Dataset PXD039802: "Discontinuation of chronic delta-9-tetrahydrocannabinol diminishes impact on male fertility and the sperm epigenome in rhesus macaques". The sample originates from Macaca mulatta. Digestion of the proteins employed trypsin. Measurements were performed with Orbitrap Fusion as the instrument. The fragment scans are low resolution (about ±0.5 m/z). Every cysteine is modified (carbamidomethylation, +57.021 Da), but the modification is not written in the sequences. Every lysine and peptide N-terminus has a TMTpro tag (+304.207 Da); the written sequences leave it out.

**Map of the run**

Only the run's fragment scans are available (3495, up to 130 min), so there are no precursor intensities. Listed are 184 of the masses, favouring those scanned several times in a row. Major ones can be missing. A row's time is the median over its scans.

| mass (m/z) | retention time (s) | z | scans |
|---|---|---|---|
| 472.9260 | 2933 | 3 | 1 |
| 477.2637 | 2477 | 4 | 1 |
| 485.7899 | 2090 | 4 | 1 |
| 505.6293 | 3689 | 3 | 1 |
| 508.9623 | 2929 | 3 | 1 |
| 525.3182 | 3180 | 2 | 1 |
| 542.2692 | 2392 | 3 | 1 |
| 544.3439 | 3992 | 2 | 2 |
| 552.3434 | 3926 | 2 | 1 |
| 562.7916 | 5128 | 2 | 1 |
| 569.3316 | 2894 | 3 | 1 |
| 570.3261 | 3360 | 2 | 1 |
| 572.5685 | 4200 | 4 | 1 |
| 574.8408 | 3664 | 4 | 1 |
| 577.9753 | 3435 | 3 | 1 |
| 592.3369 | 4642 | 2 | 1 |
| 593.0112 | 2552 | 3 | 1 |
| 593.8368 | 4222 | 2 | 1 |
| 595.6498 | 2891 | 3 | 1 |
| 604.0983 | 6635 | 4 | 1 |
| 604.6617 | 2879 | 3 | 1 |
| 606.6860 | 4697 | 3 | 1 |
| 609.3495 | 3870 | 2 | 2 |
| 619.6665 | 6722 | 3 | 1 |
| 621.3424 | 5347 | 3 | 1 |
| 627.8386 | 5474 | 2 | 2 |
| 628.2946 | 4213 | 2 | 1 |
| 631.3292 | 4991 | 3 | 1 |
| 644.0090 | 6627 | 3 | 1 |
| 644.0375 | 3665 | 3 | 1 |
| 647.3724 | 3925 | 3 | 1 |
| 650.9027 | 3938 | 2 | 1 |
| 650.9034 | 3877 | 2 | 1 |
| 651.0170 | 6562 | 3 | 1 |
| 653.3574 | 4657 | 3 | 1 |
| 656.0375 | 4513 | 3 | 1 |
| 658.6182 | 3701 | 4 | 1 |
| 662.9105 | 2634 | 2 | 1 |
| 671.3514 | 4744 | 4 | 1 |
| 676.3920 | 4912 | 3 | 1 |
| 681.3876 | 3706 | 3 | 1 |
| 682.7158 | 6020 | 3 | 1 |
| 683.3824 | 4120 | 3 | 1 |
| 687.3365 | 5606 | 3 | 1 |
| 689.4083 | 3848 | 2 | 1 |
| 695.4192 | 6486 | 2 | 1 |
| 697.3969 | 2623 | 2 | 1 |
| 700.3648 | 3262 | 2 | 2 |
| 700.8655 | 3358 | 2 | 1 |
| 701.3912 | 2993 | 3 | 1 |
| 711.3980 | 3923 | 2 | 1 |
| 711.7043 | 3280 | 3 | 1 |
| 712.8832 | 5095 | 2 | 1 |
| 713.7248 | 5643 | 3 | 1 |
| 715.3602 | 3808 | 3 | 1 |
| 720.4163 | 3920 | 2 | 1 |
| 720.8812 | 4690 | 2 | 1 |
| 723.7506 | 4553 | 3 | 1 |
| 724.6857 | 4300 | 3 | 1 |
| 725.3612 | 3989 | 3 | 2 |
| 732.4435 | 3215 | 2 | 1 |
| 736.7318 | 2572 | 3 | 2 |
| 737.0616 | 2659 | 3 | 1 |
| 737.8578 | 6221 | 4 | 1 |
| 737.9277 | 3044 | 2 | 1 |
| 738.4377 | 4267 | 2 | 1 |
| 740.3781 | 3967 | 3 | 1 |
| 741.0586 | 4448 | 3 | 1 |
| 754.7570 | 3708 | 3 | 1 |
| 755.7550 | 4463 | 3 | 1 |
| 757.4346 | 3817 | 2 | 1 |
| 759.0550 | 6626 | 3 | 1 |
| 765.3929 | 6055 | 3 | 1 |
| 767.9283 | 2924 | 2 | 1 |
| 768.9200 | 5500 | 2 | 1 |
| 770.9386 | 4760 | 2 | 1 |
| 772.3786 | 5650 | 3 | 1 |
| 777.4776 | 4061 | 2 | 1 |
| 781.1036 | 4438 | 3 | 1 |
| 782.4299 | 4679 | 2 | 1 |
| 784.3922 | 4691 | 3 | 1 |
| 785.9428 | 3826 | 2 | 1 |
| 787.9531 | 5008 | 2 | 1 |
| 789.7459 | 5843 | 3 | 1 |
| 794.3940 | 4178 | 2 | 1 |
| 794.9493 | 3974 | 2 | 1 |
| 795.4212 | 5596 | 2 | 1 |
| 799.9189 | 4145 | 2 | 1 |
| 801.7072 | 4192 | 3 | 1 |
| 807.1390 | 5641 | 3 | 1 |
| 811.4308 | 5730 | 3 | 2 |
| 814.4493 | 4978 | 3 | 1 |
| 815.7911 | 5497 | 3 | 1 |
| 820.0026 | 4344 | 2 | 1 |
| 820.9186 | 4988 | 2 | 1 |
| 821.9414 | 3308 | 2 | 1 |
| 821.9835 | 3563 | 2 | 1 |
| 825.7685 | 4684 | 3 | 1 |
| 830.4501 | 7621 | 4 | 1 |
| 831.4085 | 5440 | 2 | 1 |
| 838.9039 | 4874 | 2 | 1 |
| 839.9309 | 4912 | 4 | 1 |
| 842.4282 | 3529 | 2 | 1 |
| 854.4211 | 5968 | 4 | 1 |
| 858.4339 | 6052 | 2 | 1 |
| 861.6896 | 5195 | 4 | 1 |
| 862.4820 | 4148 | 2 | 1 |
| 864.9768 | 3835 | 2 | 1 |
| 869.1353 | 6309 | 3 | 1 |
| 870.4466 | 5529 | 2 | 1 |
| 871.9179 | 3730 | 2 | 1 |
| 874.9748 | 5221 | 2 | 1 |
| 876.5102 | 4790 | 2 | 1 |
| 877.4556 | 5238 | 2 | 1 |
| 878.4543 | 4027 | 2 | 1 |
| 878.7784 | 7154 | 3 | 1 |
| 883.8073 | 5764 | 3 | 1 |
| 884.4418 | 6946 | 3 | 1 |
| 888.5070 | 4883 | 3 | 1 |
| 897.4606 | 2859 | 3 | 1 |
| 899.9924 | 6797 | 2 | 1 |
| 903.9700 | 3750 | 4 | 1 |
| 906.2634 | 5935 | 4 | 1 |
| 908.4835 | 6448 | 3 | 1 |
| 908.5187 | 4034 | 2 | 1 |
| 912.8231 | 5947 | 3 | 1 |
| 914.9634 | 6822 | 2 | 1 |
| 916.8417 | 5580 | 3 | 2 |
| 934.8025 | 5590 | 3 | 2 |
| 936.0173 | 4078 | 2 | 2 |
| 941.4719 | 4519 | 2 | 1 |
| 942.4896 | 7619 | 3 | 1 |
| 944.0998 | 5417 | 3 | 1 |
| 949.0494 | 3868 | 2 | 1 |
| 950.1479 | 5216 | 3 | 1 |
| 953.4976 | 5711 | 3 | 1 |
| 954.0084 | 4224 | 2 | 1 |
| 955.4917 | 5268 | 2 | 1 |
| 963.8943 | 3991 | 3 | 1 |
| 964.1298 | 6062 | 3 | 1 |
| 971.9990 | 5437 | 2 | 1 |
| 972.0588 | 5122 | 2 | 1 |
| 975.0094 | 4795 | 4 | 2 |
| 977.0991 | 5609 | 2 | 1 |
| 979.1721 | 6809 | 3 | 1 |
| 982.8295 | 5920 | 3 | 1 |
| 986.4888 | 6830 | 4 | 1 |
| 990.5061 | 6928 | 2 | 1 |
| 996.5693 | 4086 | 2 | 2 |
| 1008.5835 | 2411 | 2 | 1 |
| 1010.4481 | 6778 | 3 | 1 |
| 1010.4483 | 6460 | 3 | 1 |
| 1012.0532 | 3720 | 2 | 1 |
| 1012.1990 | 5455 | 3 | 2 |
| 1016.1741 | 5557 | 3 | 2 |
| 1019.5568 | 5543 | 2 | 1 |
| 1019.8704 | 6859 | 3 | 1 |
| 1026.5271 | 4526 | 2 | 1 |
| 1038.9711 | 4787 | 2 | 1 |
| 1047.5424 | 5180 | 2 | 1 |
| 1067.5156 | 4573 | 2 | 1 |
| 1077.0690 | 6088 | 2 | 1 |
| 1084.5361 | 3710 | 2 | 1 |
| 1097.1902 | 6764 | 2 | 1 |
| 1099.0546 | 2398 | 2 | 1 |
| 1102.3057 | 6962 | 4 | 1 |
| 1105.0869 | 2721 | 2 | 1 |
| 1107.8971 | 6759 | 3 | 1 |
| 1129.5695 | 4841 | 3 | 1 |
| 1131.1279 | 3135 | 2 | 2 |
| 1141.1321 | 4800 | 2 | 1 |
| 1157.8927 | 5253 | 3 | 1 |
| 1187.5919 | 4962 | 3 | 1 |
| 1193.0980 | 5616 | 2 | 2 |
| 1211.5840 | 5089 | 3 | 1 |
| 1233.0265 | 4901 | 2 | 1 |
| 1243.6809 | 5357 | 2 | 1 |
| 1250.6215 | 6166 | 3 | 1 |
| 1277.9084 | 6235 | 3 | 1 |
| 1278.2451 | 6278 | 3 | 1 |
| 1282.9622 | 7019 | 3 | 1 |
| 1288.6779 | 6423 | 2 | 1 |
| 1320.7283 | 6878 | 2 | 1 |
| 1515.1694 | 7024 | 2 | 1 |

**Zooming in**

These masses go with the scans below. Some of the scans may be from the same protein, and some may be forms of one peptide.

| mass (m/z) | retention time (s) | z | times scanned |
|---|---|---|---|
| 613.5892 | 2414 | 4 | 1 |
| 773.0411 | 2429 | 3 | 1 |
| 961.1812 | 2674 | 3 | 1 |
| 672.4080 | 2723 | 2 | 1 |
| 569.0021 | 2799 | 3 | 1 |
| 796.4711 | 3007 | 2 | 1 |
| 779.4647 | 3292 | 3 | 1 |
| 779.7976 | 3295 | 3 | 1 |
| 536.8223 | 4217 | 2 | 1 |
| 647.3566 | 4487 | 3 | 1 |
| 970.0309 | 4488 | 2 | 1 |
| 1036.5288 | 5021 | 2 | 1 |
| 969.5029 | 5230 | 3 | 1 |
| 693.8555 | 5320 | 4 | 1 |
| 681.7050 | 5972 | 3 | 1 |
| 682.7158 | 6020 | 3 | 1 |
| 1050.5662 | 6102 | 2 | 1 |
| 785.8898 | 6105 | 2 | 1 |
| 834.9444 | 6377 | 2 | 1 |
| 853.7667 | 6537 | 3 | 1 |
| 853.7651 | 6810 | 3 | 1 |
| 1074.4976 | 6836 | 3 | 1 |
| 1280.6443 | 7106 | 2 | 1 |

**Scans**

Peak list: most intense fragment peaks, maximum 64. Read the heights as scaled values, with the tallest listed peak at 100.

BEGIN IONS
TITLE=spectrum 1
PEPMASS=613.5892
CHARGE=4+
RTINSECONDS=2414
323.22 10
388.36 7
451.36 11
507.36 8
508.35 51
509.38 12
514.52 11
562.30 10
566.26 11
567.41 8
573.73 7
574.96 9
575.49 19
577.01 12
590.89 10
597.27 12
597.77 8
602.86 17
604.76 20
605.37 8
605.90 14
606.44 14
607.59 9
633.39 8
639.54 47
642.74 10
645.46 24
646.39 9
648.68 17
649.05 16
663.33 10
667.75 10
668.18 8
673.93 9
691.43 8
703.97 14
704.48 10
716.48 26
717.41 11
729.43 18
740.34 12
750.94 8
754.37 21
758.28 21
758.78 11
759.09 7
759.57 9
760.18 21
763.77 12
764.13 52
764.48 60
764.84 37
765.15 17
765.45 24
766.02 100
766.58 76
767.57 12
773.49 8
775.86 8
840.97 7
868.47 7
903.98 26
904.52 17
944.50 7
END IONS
Hits:
1. SSSYSQTEEKAHGK | confident
Protein: Semenogelin II (A0A5F8AN13)
Annotated peaks:
m/z 451.36: y1 or a2
m/z 508.35: y2
m/z 509.38: y2 isotope
m/z 566.26: b3
m/z 639.54: y6 2+
m/z 645.46: y3
m/z 646.39: y3 isotope
m/z 703.97: y7 2+
m/z 716.48: y4
m/z 717.41: y4 isotope
m/z 729.43: b4
m/z 868.47: b10 2+
m/z 903.98: b11 2+
m/z 944.50: b6

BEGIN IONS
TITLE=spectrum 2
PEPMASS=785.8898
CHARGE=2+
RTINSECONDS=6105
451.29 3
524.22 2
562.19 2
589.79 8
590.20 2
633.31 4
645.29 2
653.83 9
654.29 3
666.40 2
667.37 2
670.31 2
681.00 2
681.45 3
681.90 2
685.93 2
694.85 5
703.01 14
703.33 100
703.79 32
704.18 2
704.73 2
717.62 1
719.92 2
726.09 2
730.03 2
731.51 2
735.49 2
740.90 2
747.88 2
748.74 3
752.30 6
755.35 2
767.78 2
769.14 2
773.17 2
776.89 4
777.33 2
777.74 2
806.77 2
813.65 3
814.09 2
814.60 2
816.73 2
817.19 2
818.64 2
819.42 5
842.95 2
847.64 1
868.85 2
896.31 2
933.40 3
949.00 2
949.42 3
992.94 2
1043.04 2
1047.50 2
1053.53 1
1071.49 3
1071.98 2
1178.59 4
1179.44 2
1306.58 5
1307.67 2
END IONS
Hits:
1. GEAAWNNMQVF | probable
Protein: Polypeptide N-acetylgalactosaminyltransferase (GALNT10, F7BKN0)
Annotated peaks:
m/z 562.19: b3
m/z 633.31: b4
m/z 752.30: y6
m/z 776.89: prec-H2O 2+
m/z 819.42: b5
m/z 933.40: b6
m/z 1178.59: b8
m/z 1179.44: b8 isotope
m/z 1306.58: b9
m/z 1307.67: b9 isotope

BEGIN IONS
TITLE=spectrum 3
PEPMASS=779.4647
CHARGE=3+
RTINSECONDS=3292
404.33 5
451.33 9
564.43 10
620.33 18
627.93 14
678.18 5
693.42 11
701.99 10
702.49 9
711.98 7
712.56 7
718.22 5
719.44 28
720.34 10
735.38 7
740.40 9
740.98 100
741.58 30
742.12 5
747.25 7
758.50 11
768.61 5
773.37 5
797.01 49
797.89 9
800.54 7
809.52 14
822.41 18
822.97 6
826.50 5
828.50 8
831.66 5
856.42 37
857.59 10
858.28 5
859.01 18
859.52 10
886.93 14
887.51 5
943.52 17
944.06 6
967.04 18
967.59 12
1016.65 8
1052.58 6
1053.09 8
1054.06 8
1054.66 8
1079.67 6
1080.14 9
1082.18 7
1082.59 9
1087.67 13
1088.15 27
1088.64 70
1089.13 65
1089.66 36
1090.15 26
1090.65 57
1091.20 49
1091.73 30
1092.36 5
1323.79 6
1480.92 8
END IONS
Hits:
1. VSEVHPEKEELK | confident
Protein: Solute carrier family 2, facilitated glucose transporter member 5 (SLC2A5, A0A1D5QWB5)
Annotated peaks:
m/z 404.33: b1
m/z 451.33: y1
m/z 564.43: y2
m/z 620.33: b3
m/z 627.93: y5 2+
m/z 693.42: y3
m/z 719.44: b4
m/z 720.34: b4 isotope
m/z 740.98: y7 2+
m/z 800.54: y8-H2O 2+
m/z 809.52: y8 2+
m/z 822.41: y4 or b9 2+
m/z 828.50: a5
m/z 856.42: b5
m/z 857.59: b5 isotope
m/z 859.01: y9 2+
m/z 886.93: b10 2+
m/z 943.52: b11 2+
m/z 967.04: y11 2+
m/z 1082.59: b7
m/z 1480.92: y7

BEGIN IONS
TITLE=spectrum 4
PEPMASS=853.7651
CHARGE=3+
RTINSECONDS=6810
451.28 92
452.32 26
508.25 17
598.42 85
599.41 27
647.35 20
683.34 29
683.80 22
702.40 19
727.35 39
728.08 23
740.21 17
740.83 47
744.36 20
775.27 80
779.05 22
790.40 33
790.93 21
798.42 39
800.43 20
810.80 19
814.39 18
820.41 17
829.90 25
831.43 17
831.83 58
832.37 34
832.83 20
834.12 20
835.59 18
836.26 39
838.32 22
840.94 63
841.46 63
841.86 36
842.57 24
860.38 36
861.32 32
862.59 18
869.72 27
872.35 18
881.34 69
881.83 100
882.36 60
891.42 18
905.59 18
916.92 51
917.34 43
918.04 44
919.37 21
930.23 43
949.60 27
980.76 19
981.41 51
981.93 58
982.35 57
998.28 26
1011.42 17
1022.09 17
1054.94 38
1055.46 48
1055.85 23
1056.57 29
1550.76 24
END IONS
Hits:
1. CYEEEQCVFLVAEFK | probable
Protein: LY6/PLAUR domain containing 8 (LYPD8, F7HLJ9)
Annotated peaks:
m/z 451.28: y1
m/z 452.32: y1 isotope
m/z 598.42: y2
m/z 599.41: y2 isotope
m/z 727.35: y3
m/z 775.27: b9 2+
m/z 798.42: y4
m/z 831.83: b10 2+
m/z 872.35: b11-H2O 2+
m/z 881.83: b11 2+
m/z 916.92: b12 2+
m/z 981.93: b13 2+
m/z 1055.46: b14 2+

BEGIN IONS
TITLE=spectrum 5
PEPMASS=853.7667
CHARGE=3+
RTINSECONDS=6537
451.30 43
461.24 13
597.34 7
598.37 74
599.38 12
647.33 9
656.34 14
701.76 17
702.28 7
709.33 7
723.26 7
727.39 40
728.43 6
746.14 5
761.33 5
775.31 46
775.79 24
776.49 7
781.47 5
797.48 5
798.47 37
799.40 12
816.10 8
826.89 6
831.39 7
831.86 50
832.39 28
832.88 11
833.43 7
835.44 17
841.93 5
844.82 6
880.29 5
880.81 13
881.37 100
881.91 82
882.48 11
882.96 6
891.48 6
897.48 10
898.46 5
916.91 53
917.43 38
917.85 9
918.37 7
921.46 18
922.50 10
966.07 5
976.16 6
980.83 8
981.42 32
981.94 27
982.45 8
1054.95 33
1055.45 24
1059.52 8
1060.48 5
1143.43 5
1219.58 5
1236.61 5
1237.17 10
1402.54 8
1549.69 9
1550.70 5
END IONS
Same precursor as scan 4, but 5 min earlier. Shared peaks include scan 4's b9 2+, b10 2+, b11 2+, b12 2+, y1, y2, y3 and y4.
Hits:
1. CYEEEQCVFLVAEFK | confident
Protein: LY6/PLAUR domain containing 8 (LYPD8, F7HLJ9)
Annotated peaks:
m/z 451.30: y1
m/z 598.37: y2
m/z 599.38: y2 isotope
m/z 701.76: b8 2+
m/z 727.39: y3
m/z 728.43: y3 isotope
m/z 775.31: b9 2+
m/z 781.47: y4-NH3
m/z 798.47: y4
m/z 799.40: y4 isotope
m/z 831.86: b10 2+
m/z 881.37: b11 2+
m/z 897.48: y5
m/z 898.46: y5 isotope
m/z 916.91: b12 2+
m/z 981.42: b13 2+
m/z 1054.95: b14 2+
m/z 1143.43: b6
m/z 1402.54: b8
m/z 1549.69: b9
m/z 1550.70: b9 isotope

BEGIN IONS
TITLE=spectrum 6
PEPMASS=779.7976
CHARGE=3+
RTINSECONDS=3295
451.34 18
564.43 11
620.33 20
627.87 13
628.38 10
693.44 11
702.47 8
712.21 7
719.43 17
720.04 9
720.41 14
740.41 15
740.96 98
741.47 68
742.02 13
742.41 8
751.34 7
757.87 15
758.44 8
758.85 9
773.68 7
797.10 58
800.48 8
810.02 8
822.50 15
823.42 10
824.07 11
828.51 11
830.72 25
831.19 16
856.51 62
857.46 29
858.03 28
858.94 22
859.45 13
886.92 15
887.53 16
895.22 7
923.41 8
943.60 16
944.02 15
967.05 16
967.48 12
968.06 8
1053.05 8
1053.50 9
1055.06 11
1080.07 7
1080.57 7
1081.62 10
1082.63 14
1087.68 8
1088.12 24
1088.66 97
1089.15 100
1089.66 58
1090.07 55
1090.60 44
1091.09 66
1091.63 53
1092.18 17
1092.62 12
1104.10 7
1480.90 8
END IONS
Hits:
1. VSEVHPEKEELK at M+1 | confident
Protein: Solute carrier family 2, facilitated glucose transporter member 5 (SLC2A5, A0A1D5QWB5)
Annotated peaks:
m/z 451.34: y1
m/z 564.43: y2
m/z 620.33: b3
m/z 627.87: y5 2+
m/z 693.44: y3
m/z 719.43: b4
m/z 740.96: y7 2+
m/z 757.87: b8 2+
m/z 773.68: prec-H2O 3+
m/z 800.48: y8-H2O 2+
m/z 822.50: y4
m/z 823.42: y4 isotope
m/z 828.51: a5
m/z 856.51: b5
m/z 857.46: b5 isotope
m/z 859.45: y9 2+
m/z 886.92: b10 2+
m/z 923.41: y10 2+
m/z 943.60: b11 2+
m/z 967.05: y11 2+
m/z 1082.63: b7
m/z 1480.90: y7

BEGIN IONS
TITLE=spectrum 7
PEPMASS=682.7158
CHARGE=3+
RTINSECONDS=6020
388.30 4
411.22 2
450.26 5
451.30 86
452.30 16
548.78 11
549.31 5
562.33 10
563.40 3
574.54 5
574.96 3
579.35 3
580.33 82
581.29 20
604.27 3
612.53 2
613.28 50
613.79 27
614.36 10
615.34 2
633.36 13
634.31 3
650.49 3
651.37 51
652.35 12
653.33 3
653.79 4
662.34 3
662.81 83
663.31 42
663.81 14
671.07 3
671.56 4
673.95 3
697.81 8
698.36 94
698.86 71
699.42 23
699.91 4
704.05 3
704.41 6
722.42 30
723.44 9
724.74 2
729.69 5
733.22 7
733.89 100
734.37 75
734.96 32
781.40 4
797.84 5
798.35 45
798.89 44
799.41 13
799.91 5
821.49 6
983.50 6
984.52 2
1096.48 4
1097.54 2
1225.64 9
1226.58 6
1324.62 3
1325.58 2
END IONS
Hits:
1. SLDFTDLEVAAEK | confident
Protein: Angiotensinogen (AGT, G7MFR4)
Annotated peaks:
m/z 411.22: y5 2+
m/z 451.30: y1
m/z 452.30: y1 isotope
m/z 548.78: b7 2+
m/z 562.33: y2-H2O
m/z 580.33: y2
m/z 581.29: y2 isotope
m/z 613.28: b8 2+
m/z 633.36: y3-H2O
m/z 651.37: y3
m/z 652.35: y3 isotope
m/z 662.81: b9 2+
m/z 698.36: b10 2+
m/z 704.41: y4-H2O
m/z 722.42: y4
m/z 723.44: y4 isotope
m/z 733.89: b11 2+
m/z 798.35: b12 2+
m/z 821.49: y5
m/z 983.50: b6
m/z 984.52: b6 isotope
m/z 1096.48: b7
m/z 1097.54: b7 isotope
m/z 1225.64: b8
m/z 1226.58: b8 isotope
m/z 1324.62: b9
m/z 1325.58: b9 isotope

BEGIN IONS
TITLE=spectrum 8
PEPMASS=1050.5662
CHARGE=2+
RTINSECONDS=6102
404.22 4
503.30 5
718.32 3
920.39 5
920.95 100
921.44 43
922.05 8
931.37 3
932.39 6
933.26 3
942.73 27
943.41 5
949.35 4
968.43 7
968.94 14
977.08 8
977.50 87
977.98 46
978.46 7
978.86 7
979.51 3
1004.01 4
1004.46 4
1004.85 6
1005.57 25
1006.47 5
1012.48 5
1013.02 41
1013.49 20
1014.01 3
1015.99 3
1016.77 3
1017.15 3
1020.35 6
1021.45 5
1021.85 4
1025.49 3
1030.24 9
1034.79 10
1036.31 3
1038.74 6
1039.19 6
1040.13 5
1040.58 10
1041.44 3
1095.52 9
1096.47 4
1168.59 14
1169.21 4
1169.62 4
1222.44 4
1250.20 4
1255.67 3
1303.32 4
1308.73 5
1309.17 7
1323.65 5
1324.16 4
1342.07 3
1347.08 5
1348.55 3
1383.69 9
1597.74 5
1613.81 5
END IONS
Hits:
1. VVSQSSIYSQTENLIAG | probable
Protein: Semenogelin II (A0A5F8AN13)
Annotated peaks:
m/z 404.22: b1
m/z 503.30: b2
m/z 718.32: b4
m/z 932.39: y9
m/z 933.26: y9 isotope
m/z 977.50: a7
m/z 1005.57: b7
m/z 1006.47: b7 isotope
m/z 1095.52: y10
m/z 1096.47: y10 isotope
m/z 1168.59: b8
m/z 1255.67: b9
m/z 1383.69: b10
m/z 1597.74: y15
m/z 1613.81: b12

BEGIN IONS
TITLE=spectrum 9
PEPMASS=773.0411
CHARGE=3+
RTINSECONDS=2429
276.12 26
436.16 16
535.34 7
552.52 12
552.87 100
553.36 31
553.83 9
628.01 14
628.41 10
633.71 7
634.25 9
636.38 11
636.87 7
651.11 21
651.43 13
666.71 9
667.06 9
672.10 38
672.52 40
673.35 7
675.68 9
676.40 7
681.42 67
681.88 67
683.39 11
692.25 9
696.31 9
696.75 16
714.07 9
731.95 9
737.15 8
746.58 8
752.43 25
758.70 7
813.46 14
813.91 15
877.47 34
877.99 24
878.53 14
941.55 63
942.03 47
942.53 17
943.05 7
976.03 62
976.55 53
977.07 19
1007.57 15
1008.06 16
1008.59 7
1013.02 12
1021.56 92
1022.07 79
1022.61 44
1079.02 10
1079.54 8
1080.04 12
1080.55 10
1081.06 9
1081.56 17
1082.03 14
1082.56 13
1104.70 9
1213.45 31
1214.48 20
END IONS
Hits:
1. TEHKPCTYQQCPC | confident
Protein: Chromosome 1 C1orf56 homolog (C1H1orf56, G7MDJ1)
Annotated peaks:
m/z 276.12: y2
m/z 436.16: y3
m/z 535.34: b2
m/z 552.87: b4 2+
m/z 672.52: b3 or b6-H2O 2+
m/z 681.42: b6 2+
m/z 692.25: y5
m/z 731.95: b7 2+
m/z 813.91: b8 2+
m/z 877.47: b9 2+
m/z 941.55: b10 2+
m/z 1021.56: b11 2+
m/z 1104.70: b4
m/z 1213.45: y9
m/z 1214.48: y9 isotope

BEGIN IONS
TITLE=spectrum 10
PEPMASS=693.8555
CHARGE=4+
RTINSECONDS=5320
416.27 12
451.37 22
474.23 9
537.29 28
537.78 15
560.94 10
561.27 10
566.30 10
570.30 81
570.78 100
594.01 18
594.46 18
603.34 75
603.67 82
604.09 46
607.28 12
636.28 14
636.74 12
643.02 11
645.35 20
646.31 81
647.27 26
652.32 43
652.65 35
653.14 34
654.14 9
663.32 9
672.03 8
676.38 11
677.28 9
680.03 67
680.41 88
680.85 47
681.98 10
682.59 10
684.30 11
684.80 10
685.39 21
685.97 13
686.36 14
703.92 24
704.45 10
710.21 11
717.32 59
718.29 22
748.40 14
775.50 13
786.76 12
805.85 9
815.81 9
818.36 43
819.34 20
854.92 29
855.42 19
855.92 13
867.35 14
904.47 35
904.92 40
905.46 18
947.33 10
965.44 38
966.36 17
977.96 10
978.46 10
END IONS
Hits:
1. SLGISPFHEHAEVVFTAN[Deamidated]DSGPR | probable
Protein: Transthyretin (TTR, A0A5F8AU90)
Annotated peaks:
m/z 416.27: y4
m/z 603.67: b14 3+
m/z 646.31: y6
m/z 647.27: y6 isotope
m/z 652.65: b15 3+
m/z 682.59: y13 2+
m/z 717.32: y7
m/z 718.29: y7 isotope
m/z 818.36: y8
m/z 819.34: y8 isotope
m/z 854.92: b13 2+
m/z 904.92: b14 2+
m/z 965.44: y9
m/z 966.36: y9 isotope
m/z 977.96: b15 2+

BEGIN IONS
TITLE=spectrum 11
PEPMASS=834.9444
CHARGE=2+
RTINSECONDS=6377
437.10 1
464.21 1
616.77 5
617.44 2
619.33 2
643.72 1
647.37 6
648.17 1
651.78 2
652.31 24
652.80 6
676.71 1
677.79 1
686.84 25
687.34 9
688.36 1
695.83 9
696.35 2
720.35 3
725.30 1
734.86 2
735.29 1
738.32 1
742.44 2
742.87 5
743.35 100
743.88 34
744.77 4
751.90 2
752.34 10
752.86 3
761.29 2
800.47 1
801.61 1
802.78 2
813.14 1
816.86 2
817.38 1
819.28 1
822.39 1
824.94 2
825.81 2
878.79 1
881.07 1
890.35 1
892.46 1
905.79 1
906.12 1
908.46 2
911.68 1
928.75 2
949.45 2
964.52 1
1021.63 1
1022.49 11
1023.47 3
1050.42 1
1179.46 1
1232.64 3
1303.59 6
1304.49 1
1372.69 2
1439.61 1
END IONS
Hits:
1. GQETSTNPIASIF | confident
Protein: Isocitrate dehydrogenase [NADP] (IDH1, F7GN57)
Annotated peaks:
m/z 647.37: y6
m/z 720.35: b4
m/z 743.35: y7-H2O
m/z 825.81: prec-H2O 2+
m/z 1022.49: b7
m/z 1023.47: b7 isotope
m/z 1232.64: b9
m/z 1303.59: b10
m/z 1304.49: b10 isotope
m/z 1372.69: b11-H2O

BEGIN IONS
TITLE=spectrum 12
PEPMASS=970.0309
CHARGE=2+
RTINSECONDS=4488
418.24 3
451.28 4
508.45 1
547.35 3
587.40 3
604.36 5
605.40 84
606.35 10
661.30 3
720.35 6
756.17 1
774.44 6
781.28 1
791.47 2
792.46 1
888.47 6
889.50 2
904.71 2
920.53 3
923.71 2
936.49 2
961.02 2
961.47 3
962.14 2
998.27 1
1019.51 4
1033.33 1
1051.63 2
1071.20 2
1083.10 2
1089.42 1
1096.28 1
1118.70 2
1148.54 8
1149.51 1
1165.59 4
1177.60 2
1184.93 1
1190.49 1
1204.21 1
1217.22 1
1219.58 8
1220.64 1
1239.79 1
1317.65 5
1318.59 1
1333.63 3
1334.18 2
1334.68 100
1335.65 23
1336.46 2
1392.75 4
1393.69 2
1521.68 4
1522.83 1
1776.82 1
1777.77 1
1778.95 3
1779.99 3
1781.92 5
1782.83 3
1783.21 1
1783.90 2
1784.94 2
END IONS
Hits:
1. IENLNMEADPGK | confident
Protein: Basigin (BSG, A0A5F8AUS2)
Annotated peaks:
m/z 418.24: b1
m/z 451.28: y1
m/z 547.35: b2
m/z 587.40: y3-H2O
m/z 605.40: y3
m/z 606.35: y3 isotope
m/z 661.30: b3
m/z 720.35: y4
m/z 888.47: b5
m/z 889.50: b5 isotope
m/z 920.53: y6
m/z 961.02: prec-H2O 2+
m/z 1019.51: b6
m/z 1051.63: y7
m/z 1148.54: b7
m/z 1149.51: b7 isotope
m/z 1165.59: y8
m/z 1219.58: b8
m/z 1220.64: b8 isotope
m/z 1317.65: b9-NH3
m/z 1318.59: b9-NH3 isotope
m/z 1334.68: b9
m/z 1335.65: b9 isotope
m/z 1392.75: y10
m/z 1393.69: y10 isotope
m/z 1521.68: y11
m/z 1522.83: y11 isotope

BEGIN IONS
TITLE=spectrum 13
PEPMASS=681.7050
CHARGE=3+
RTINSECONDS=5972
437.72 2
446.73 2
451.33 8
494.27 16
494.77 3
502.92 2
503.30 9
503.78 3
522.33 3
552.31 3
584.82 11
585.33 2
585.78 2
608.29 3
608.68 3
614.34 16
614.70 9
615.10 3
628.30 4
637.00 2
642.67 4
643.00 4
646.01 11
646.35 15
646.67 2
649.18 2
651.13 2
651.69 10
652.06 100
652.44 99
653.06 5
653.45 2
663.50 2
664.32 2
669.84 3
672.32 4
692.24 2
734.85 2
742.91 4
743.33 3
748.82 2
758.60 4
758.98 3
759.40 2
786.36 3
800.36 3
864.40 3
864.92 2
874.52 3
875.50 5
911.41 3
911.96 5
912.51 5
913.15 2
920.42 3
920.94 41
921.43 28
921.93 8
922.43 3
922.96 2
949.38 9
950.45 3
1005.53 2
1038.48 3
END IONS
Hits:
1. VVSQSSIYSQTENLIA | possible
Protein: Semenogelin II (A0A5F8AN13), if the peptide is right
Annotated peaks:
m/z 503.30: b2
m/z 584.82: b8 2+
m/z 874.52: b6-H2O
m/z 920.94: b14 2+
m/z 1038.48: y9

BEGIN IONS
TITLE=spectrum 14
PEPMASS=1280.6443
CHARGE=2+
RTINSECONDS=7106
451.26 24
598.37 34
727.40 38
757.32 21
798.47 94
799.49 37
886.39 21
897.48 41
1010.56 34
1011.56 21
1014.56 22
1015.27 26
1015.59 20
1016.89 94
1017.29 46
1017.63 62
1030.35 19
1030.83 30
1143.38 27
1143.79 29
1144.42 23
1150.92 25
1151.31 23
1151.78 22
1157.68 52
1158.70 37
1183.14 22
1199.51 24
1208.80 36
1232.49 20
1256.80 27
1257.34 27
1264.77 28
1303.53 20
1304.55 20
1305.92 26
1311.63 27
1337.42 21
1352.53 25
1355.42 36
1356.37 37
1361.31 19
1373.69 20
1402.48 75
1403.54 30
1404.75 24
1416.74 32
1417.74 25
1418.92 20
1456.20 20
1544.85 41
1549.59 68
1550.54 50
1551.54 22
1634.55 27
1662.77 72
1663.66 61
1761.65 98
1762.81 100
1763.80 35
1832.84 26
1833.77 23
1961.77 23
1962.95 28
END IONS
Hits:
1. CYEEEQCVFLVAEFK at M+1 | confident
Protein: LY6/PLAUR domain containing 8 (LYPD8, F7HLJ9)
Annotated peaks:
m/z 451.26: y1
m/z 598.37: y2
m/z 727.40: y3
m/z 757.32: b3
m/z 798.47: y4
m/z 799.49: y4 isotope
m/z 886.39: b4
m/z 897.48: y5
m/z 1010.56: y6
m/z 1011.56: y6 isotope
m/z 1015.27: b5
m/z 1143.38: b6
m/z 1157.68: y7
m/z 1158.70: y7 isotope
m/z 1256.80: y8
m/z 1303.53: b7
m/z 1304.55: b7 isotope
m/z 1402.48: b8
m/z 1403.54: b8 isotope
m/z 1416.74: y9
m/z 1417.74: y9 isotope
m/z 1544.85: y10
m/z 1549.59: b9
m/z 1550.54: b9 isotope
m/z 1662.77: b10
m/z 1663.66: b10 isotope
m/z 1761.65: b11
m/z 1762.81: b11 isotope
m/z 1832.84: b12
m/z 1833.77: b12 isotope
m/z 1961.77: b13
m/z 1962.95: b13 isotope

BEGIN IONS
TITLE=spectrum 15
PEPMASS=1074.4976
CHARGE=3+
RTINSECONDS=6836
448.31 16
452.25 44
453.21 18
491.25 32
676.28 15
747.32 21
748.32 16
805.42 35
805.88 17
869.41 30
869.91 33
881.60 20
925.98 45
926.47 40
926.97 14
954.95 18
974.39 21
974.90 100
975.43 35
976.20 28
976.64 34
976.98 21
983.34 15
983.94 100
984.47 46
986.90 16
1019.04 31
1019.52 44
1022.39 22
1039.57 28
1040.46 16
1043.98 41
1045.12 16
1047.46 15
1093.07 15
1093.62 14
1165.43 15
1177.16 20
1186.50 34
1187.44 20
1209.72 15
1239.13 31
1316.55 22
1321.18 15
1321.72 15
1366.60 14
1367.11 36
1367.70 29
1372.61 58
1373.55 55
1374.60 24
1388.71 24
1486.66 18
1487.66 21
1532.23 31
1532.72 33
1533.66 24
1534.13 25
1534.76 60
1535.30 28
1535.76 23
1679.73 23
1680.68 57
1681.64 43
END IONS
Hits: unknown

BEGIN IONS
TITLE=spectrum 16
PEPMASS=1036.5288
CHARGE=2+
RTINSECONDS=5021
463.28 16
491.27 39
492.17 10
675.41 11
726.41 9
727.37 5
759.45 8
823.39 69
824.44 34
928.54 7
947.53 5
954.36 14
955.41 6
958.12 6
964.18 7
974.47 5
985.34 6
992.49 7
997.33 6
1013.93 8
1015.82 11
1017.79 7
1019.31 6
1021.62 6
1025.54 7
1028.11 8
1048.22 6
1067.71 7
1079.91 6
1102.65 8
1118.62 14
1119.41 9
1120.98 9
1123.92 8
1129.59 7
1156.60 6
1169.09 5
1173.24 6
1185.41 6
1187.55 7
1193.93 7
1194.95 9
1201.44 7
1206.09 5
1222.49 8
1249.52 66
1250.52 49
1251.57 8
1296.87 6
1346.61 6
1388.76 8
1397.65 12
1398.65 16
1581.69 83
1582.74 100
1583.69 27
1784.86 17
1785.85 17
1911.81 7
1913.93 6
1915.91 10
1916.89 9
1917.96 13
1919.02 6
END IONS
Hits:
1. WPSPSSTAMPPPEDLR | probable
Protein: Chromosome 1 C1orf56 homolog (C1H1orf56, G7MDJ1)
Annotated peaks:
m/z 463.28: a1
m/z 491.27: b1
m/z 492.17: b1 isotope
m/z 675.41: b3
m/z 726.41: y6
m/z 727.37: y6 isotope
m/z 823.39: y7
m/z 824.44: y7 isotope
m/z 928.54: b6-H2O
m/z 954.36: y8
m/z 955.41: y8 isotope
m/z 1025.54: y9
m/z 1118.62: b8
m/z 1249.52: b9
m/z 1250.52: b9 isotope
m/z 1346.61: b10
m/z 1397.65: y13
m/z 1581.69: y15
m/z 1582.74: y15 isotope
m/z 1784.86: b14
m/z 1785.85: b14 isotope

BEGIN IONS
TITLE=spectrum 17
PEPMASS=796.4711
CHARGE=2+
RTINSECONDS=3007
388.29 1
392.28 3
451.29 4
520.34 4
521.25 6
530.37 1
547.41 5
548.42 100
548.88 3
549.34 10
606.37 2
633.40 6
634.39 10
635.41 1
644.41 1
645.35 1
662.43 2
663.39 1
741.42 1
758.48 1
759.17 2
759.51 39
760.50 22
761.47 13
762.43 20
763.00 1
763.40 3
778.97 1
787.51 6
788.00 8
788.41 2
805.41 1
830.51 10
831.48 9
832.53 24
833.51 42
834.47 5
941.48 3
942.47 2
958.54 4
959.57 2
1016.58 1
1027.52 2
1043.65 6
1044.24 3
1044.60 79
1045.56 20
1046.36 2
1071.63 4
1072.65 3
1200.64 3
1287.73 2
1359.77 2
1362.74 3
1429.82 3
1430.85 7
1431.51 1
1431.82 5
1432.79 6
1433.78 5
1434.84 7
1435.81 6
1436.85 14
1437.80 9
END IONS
Hits:
1. SQ[Deamidated]IQAPNPK | possible
2. SQIQ[Deamidated]APNPK | possible
The site of the modification is ambiguous.
Protein: Semenogelin II (A0A5F8AN13)
Annotated peaks under the best match:
m/z 392.28: b1
m/z 451.29: y1
m/z 521.25: b2
m/z 530.37: y2-H2O
m/z 548.42: y2
m/z 606.37: a3
m/z 634.39: b3
m/z 635.41: b3 isotope
m/z 644.41: y3-H2O
m/z 662.43: y3
m/z 759.51: y4
m/z 760.50: y4 isotope
m/z 762.43: b4
m/z 787.51: prec-H2O 2+
m/z 830.51: y5
m/z 833.51: b5
m/z 834.47: b5 isotope
m/z 941.48: y6-NH3
m/z 942.47: y6-NH3 isotope
m/z 958.54: y6
m/z 959.57: y6 isotope
m/z 1027.52: b7-NH3
m/z 1044.60: b7
m/z 1045.56: b7 isotope
m/z 1071.63: y7
m/z 1072.65: y7 isotope
m/z 1200.64: y8

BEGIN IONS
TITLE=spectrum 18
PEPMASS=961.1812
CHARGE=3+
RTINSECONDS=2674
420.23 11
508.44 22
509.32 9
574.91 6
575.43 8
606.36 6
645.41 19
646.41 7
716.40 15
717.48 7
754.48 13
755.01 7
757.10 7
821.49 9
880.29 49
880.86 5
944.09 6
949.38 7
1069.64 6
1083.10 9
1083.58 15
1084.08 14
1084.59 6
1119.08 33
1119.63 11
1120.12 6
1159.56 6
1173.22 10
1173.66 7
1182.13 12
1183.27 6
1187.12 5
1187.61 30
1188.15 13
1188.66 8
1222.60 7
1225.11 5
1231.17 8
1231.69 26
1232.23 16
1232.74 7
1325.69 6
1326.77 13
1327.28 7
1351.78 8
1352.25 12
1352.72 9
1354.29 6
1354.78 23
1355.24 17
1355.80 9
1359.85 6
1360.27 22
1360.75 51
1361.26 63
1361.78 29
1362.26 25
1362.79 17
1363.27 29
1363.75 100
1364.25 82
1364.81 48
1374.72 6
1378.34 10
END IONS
Hits:
1. DVSQSSSYSQ[Deamidated]TEEKAHGK | possible
2. DVSQSSSYSQTEEKAHGK at M+1 | unlikely
3. DVSQ[Deamidated]SSSYSQTEEKAHGK | unlikely
Protein: Semenogelin II (A0A5F8AN13)
Annotated peaks under the best match:
m/z 420.23: b1
m/z 508.44: y2
m/z 509.32: y2 isotope
m/z 574.91: y5 2+
m/z 606.36: b3
m/z 645.41: y3
m/z 646.41: y3 isotope
m/z 716.40: y4
m/z 754.48: y8 2+
m/z 821.49: b5
m/z 944.09: y11 2+
m/z 1083.58: b14 2+
m/z 1119.08: b15 2+
m/z 1173.22: y16-H2O 2+
m/z 1182.13: y16 2+
m/z 1187.61: b16 2+
m/z 1222.60: y17-H2O 2+
m/z 1231.69: y17 2+
m/z 1374.72: b10

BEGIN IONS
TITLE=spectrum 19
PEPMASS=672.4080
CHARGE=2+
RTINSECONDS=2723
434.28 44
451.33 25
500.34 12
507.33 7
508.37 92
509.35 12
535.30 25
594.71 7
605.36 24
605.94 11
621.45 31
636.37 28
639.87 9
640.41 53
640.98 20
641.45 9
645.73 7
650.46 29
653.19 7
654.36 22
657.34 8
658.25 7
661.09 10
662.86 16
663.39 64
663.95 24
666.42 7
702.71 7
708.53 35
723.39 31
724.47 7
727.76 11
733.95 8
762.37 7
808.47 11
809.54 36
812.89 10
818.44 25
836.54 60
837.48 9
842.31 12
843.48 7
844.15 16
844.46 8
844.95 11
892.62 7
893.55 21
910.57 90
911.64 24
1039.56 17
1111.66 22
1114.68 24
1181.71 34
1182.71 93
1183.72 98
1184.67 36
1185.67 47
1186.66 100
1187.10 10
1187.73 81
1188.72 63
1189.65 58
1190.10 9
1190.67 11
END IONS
Hits:
1. ETVTTGK | likely
Protein: Adenosine deaminase domain-containing protein 1 (EGK_16066, G7MRX3), if the peptide is right
Annotated peaks:
m/z 434.28: b1
m/z 451.33: y1
m/z 507.33: a2
m/z 508.37: y2
m/z 509.35: y2 isotope
m/z 535.30: b2
m/z 663.39: prec-H2O 2+
m/z 808.47: a5
m/z 809.54: y5
m/z 818.44: b5-H2O
m/z 836.54: b5
m/z 837.48: b5 isotope
m/z 892.62: y6-H2O
m/z 893.55: b6
m/z 910.57: y6
m/z 911.64: y6 isotope

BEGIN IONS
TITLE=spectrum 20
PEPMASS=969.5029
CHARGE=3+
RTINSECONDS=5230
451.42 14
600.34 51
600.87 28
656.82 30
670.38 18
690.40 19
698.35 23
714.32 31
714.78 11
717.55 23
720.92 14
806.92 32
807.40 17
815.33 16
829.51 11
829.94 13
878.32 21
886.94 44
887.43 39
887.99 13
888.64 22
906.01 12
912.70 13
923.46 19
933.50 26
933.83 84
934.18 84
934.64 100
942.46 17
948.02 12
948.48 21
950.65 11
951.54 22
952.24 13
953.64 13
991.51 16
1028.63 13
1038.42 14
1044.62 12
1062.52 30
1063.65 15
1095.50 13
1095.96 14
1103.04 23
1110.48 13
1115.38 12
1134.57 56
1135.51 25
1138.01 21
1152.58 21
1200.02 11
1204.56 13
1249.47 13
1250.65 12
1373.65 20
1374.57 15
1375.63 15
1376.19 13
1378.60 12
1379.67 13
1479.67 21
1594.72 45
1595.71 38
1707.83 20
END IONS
Hits:
1. GTINLSTAHIDTEDSCGILLTSGAR | probable
Protein: Oxysterol-binding protein (OSBP2, F7HHR9)
Annotated peaks:
m/z 600.34: b9 2+
m/z 656.82: b10 2+
m/z 690.40: b4
m/z 714.32: b11 2+
m/z 829.51: b13 2+
m/z 886.94: b14 2+
m/z 887.43: y9
m/z 991.51: b7
m/z 1044.62: b8-H2O
m/z 1062.52: b8
m/z 1063.65: b8 isotope
m/z 1095.96: b18 2+
m/z 1134.57: y11
m/z 1135.51: y11 isotope
m/z 1249.47: y12
m/z 1250.65: y12 isotope
m/z 1378.60: y13
m/z 1379.67: y13 isotope
m/z 1479.67: y14
m/z 1594.72: y15
m/z 1595.71: y15 isotope
m/z 1707.83: y16

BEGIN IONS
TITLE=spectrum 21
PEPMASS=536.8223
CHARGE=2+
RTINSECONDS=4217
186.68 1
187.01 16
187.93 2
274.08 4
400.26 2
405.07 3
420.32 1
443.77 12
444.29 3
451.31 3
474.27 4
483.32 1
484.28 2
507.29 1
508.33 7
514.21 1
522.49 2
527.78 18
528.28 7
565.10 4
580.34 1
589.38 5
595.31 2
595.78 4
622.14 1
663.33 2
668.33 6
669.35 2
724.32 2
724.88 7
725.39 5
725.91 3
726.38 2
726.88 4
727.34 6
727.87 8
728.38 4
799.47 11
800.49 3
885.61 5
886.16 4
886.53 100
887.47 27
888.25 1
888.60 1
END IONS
Hits:
1. VANPLSPA | probable
Protein: Angiotensinogen (AGT, G7MFR4)
Annotated peaks:
m/z 187.01: y2
m/z 274.08: y3
m/z 527.78: prec-H2O 2+
m/z 589.38: b3
m/z 668.33: b4-H2O
m/z 799.47: b5
m/z 800.49: b5 isotope
m/z 886.53: b6
m/z 887.47: b6 isotope

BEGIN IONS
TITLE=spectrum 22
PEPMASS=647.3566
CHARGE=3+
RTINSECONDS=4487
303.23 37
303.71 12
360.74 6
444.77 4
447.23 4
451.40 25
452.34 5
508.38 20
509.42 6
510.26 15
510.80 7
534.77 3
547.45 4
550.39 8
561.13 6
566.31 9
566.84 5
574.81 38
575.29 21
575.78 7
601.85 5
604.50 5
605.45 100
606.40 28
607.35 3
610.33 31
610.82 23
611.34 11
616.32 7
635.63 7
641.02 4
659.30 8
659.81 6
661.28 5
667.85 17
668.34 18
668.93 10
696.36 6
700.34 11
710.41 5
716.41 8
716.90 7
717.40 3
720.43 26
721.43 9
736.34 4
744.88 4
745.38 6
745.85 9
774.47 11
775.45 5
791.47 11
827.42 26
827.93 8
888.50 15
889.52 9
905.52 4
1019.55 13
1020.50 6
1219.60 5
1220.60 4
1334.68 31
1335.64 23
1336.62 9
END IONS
Hits:
1. IENLNMEADPGK at M+1 | confident
Protein: Basigin (BSG, A0A5F8AUS2)
Annotated peaks:
m/z 303.23: y3 2+
m/z 360.74: y4 2+
m/z 451.40: y1
m/z 452.34: y1 isotope
m/z 508.38: y2
m/z 509.42: y2 isotope
m/z 510.26: b6 2+
m/z 547.45: b2
m/z 574.81: b7 2+
m/z 605.45: y3
m/z 606.40: y3 isotope
m/z 610.33: b8 2+
m/z 659.30: b9-H2O 2+ or b9-NH3 2+
m/z 661.28: b3
m/z 667.85: b9 2+
m/z 716.41: b10 2+
m/z 720.43: y4
m/z 721.43: y4 isotope
m/z 744.88: b11 2+
m/z 774.47: b4
m/z 775.45: b4 isotope
m/z 791.47: y5
m/z 888.50: b5
m/z 889.52: b5 isotope
m/z 1019.55: b6
m/z 1020.50: b6 isotope
m/z 1219.60: b8
m/z 1220.60: b8 isotope
m/z 1334.68: b9
m/z 1335.64: b9 isotope

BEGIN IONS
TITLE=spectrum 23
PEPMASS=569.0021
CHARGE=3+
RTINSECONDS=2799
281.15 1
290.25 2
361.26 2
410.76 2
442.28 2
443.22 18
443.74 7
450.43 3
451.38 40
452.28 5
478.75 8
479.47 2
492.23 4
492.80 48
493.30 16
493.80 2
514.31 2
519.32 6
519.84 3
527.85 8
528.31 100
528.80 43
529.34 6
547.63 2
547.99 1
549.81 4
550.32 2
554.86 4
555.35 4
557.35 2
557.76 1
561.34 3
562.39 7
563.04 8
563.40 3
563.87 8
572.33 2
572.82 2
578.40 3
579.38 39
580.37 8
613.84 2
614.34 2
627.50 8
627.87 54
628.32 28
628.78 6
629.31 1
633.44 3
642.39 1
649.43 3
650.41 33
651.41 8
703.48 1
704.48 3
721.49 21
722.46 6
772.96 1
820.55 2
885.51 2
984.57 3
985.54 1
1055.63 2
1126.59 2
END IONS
Hits:
1. HLSAGDVAAQK | confident
Protein: Polypeptide N-acetylgalactosaminyltransferase (GALNT10, F7BKN0)
Annotated peaks:
m/z 361.26: y4 2+
m/z 443.22: b6 2+
m/z 451.38: y1
m/z 452.28: y1 isotope
m/z 492.80: b7 2+
m/z 528.31: b8 2+
m/z 555.35: b2
m/z 561.34: y2-H2O
m/z 562.39: y2-NH3
m/z 563.87: b9 2+
m/z 579.38: y2
m/z 580.37: y2 isotope
m/z 627.87: b10 2+
m/z 633.44: y3-NH3
m/z 650.41: y3
m/z 651.41: y3 isotope
m/z 704.48: y4-NH3
m/z 721.49: y4
m/z 722.46: y4 isotope
m/z 820.55: y5
m/z 885.51: b6
m/z 984.57: b7
m/z 985.54: b7 isotope
m/z 1055.63: b8

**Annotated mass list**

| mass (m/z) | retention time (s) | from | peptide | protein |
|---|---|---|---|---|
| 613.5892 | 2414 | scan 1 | SSSYSQTEEKAHGK | Semenogelin II (A0A5F8AN13) |
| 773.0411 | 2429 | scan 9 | TEHKPCTYQQCPC | C1H1orf56 |
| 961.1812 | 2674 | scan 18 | DVSQSSSYSQ[Deamidated]TEEKAHGK (modification uncertain) | Semenogelin II (A0A5F8AN13) |
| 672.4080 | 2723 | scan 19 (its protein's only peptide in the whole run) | ETVTTGK (uncertain) | Adenosine deaminase domain-containing protein 1 (G7MRX3), if the peptide is right (rests on one peptide) |
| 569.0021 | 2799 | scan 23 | HLSAGDVAAQK | GALNT10 |
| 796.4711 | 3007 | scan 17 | SQ[Deamidated]IQAPNPK (site uncertain) | Semenogelin II (A0A5F8AN13) |
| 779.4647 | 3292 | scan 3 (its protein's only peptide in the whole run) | VSEVHPEKEELK | SLC2A5 (rests on one peptide) |
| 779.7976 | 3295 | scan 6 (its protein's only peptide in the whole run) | VSEVHPEKEELK at M+1 | SLC2A5 (rests on one peptide) |
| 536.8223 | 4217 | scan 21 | VANPLSPA | AGT |
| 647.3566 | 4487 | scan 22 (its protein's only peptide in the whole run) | IENLNMEADPGK at M+1 | BSG (rests on one peptide) |
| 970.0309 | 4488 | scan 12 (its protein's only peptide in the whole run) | IENLNMEADPGK | BSG (rests on one peptide) |
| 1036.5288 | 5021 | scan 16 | WPSPSSTAMPPPEDLR | C1H1orf56 |
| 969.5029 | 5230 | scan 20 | GTINLSTAHIDTEDSCGILLTSGAR | OSBP2 |
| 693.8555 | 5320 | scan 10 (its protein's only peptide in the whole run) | SLGISPFHEHAEVVFTAN[Deamidated]DSGPR | TTR (rests on one peptide) |
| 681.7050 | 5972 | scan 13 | VVSQSSIYSQTENLIA (uncertain) | Semenogelin II (A0A5F8AN13), if the peptide is right |
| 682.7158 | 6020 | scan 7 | SLDFTDLEVAAEK | AGT |
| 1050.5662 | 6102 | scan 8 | VVSQSSIYSQTENLIAG | Semenogelin II (A0A5F8AN13) |
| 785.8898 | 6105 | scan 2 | GEAAWNNMQVF | GALNT10 |
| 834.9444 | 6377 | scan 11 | GQETSTNPIASIF | IDH1 |
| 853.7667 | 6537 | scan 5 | CYEEEQCVFLVAEFK | LYPD8 |
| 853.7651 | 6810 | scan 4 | CYEEEQCVFLVAEFK | LYPD8 |
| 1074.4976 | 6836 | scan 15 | not assigned | - |
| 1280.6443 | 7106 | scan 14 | CYEEEQCVFLVAEFK at M+1 | LYPD8 |

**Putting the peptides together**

- Scans 1, 8, 17 and 18: 4 peptides of Semenogelin II (A0A5F8AN13). These scans cover residues 542-559, 662-678 and 680-688 of its 756 residues. Scan 13 may belong here too.
- Scans 2 and 23: 2 peptides of Polypeptide N-acetylgalactosaminyltransferase (GALNT10, F7BKN0). These scans cover residues 414-424 and 493-503 of its 603 residues.
- Scans 7 and 21: 2 peptides of Angiotensinogen (AGT, G7MFR4). These scans cover residues 238-250 and 478-485 of its 485 residues.
- Scans 9 and 16: 2 peptides of Chromosome 1 C1orf56 homolog (C1H1orf56, G7MDJ1). These scans cover residues 185-200 and 243-255 of its 341 residues.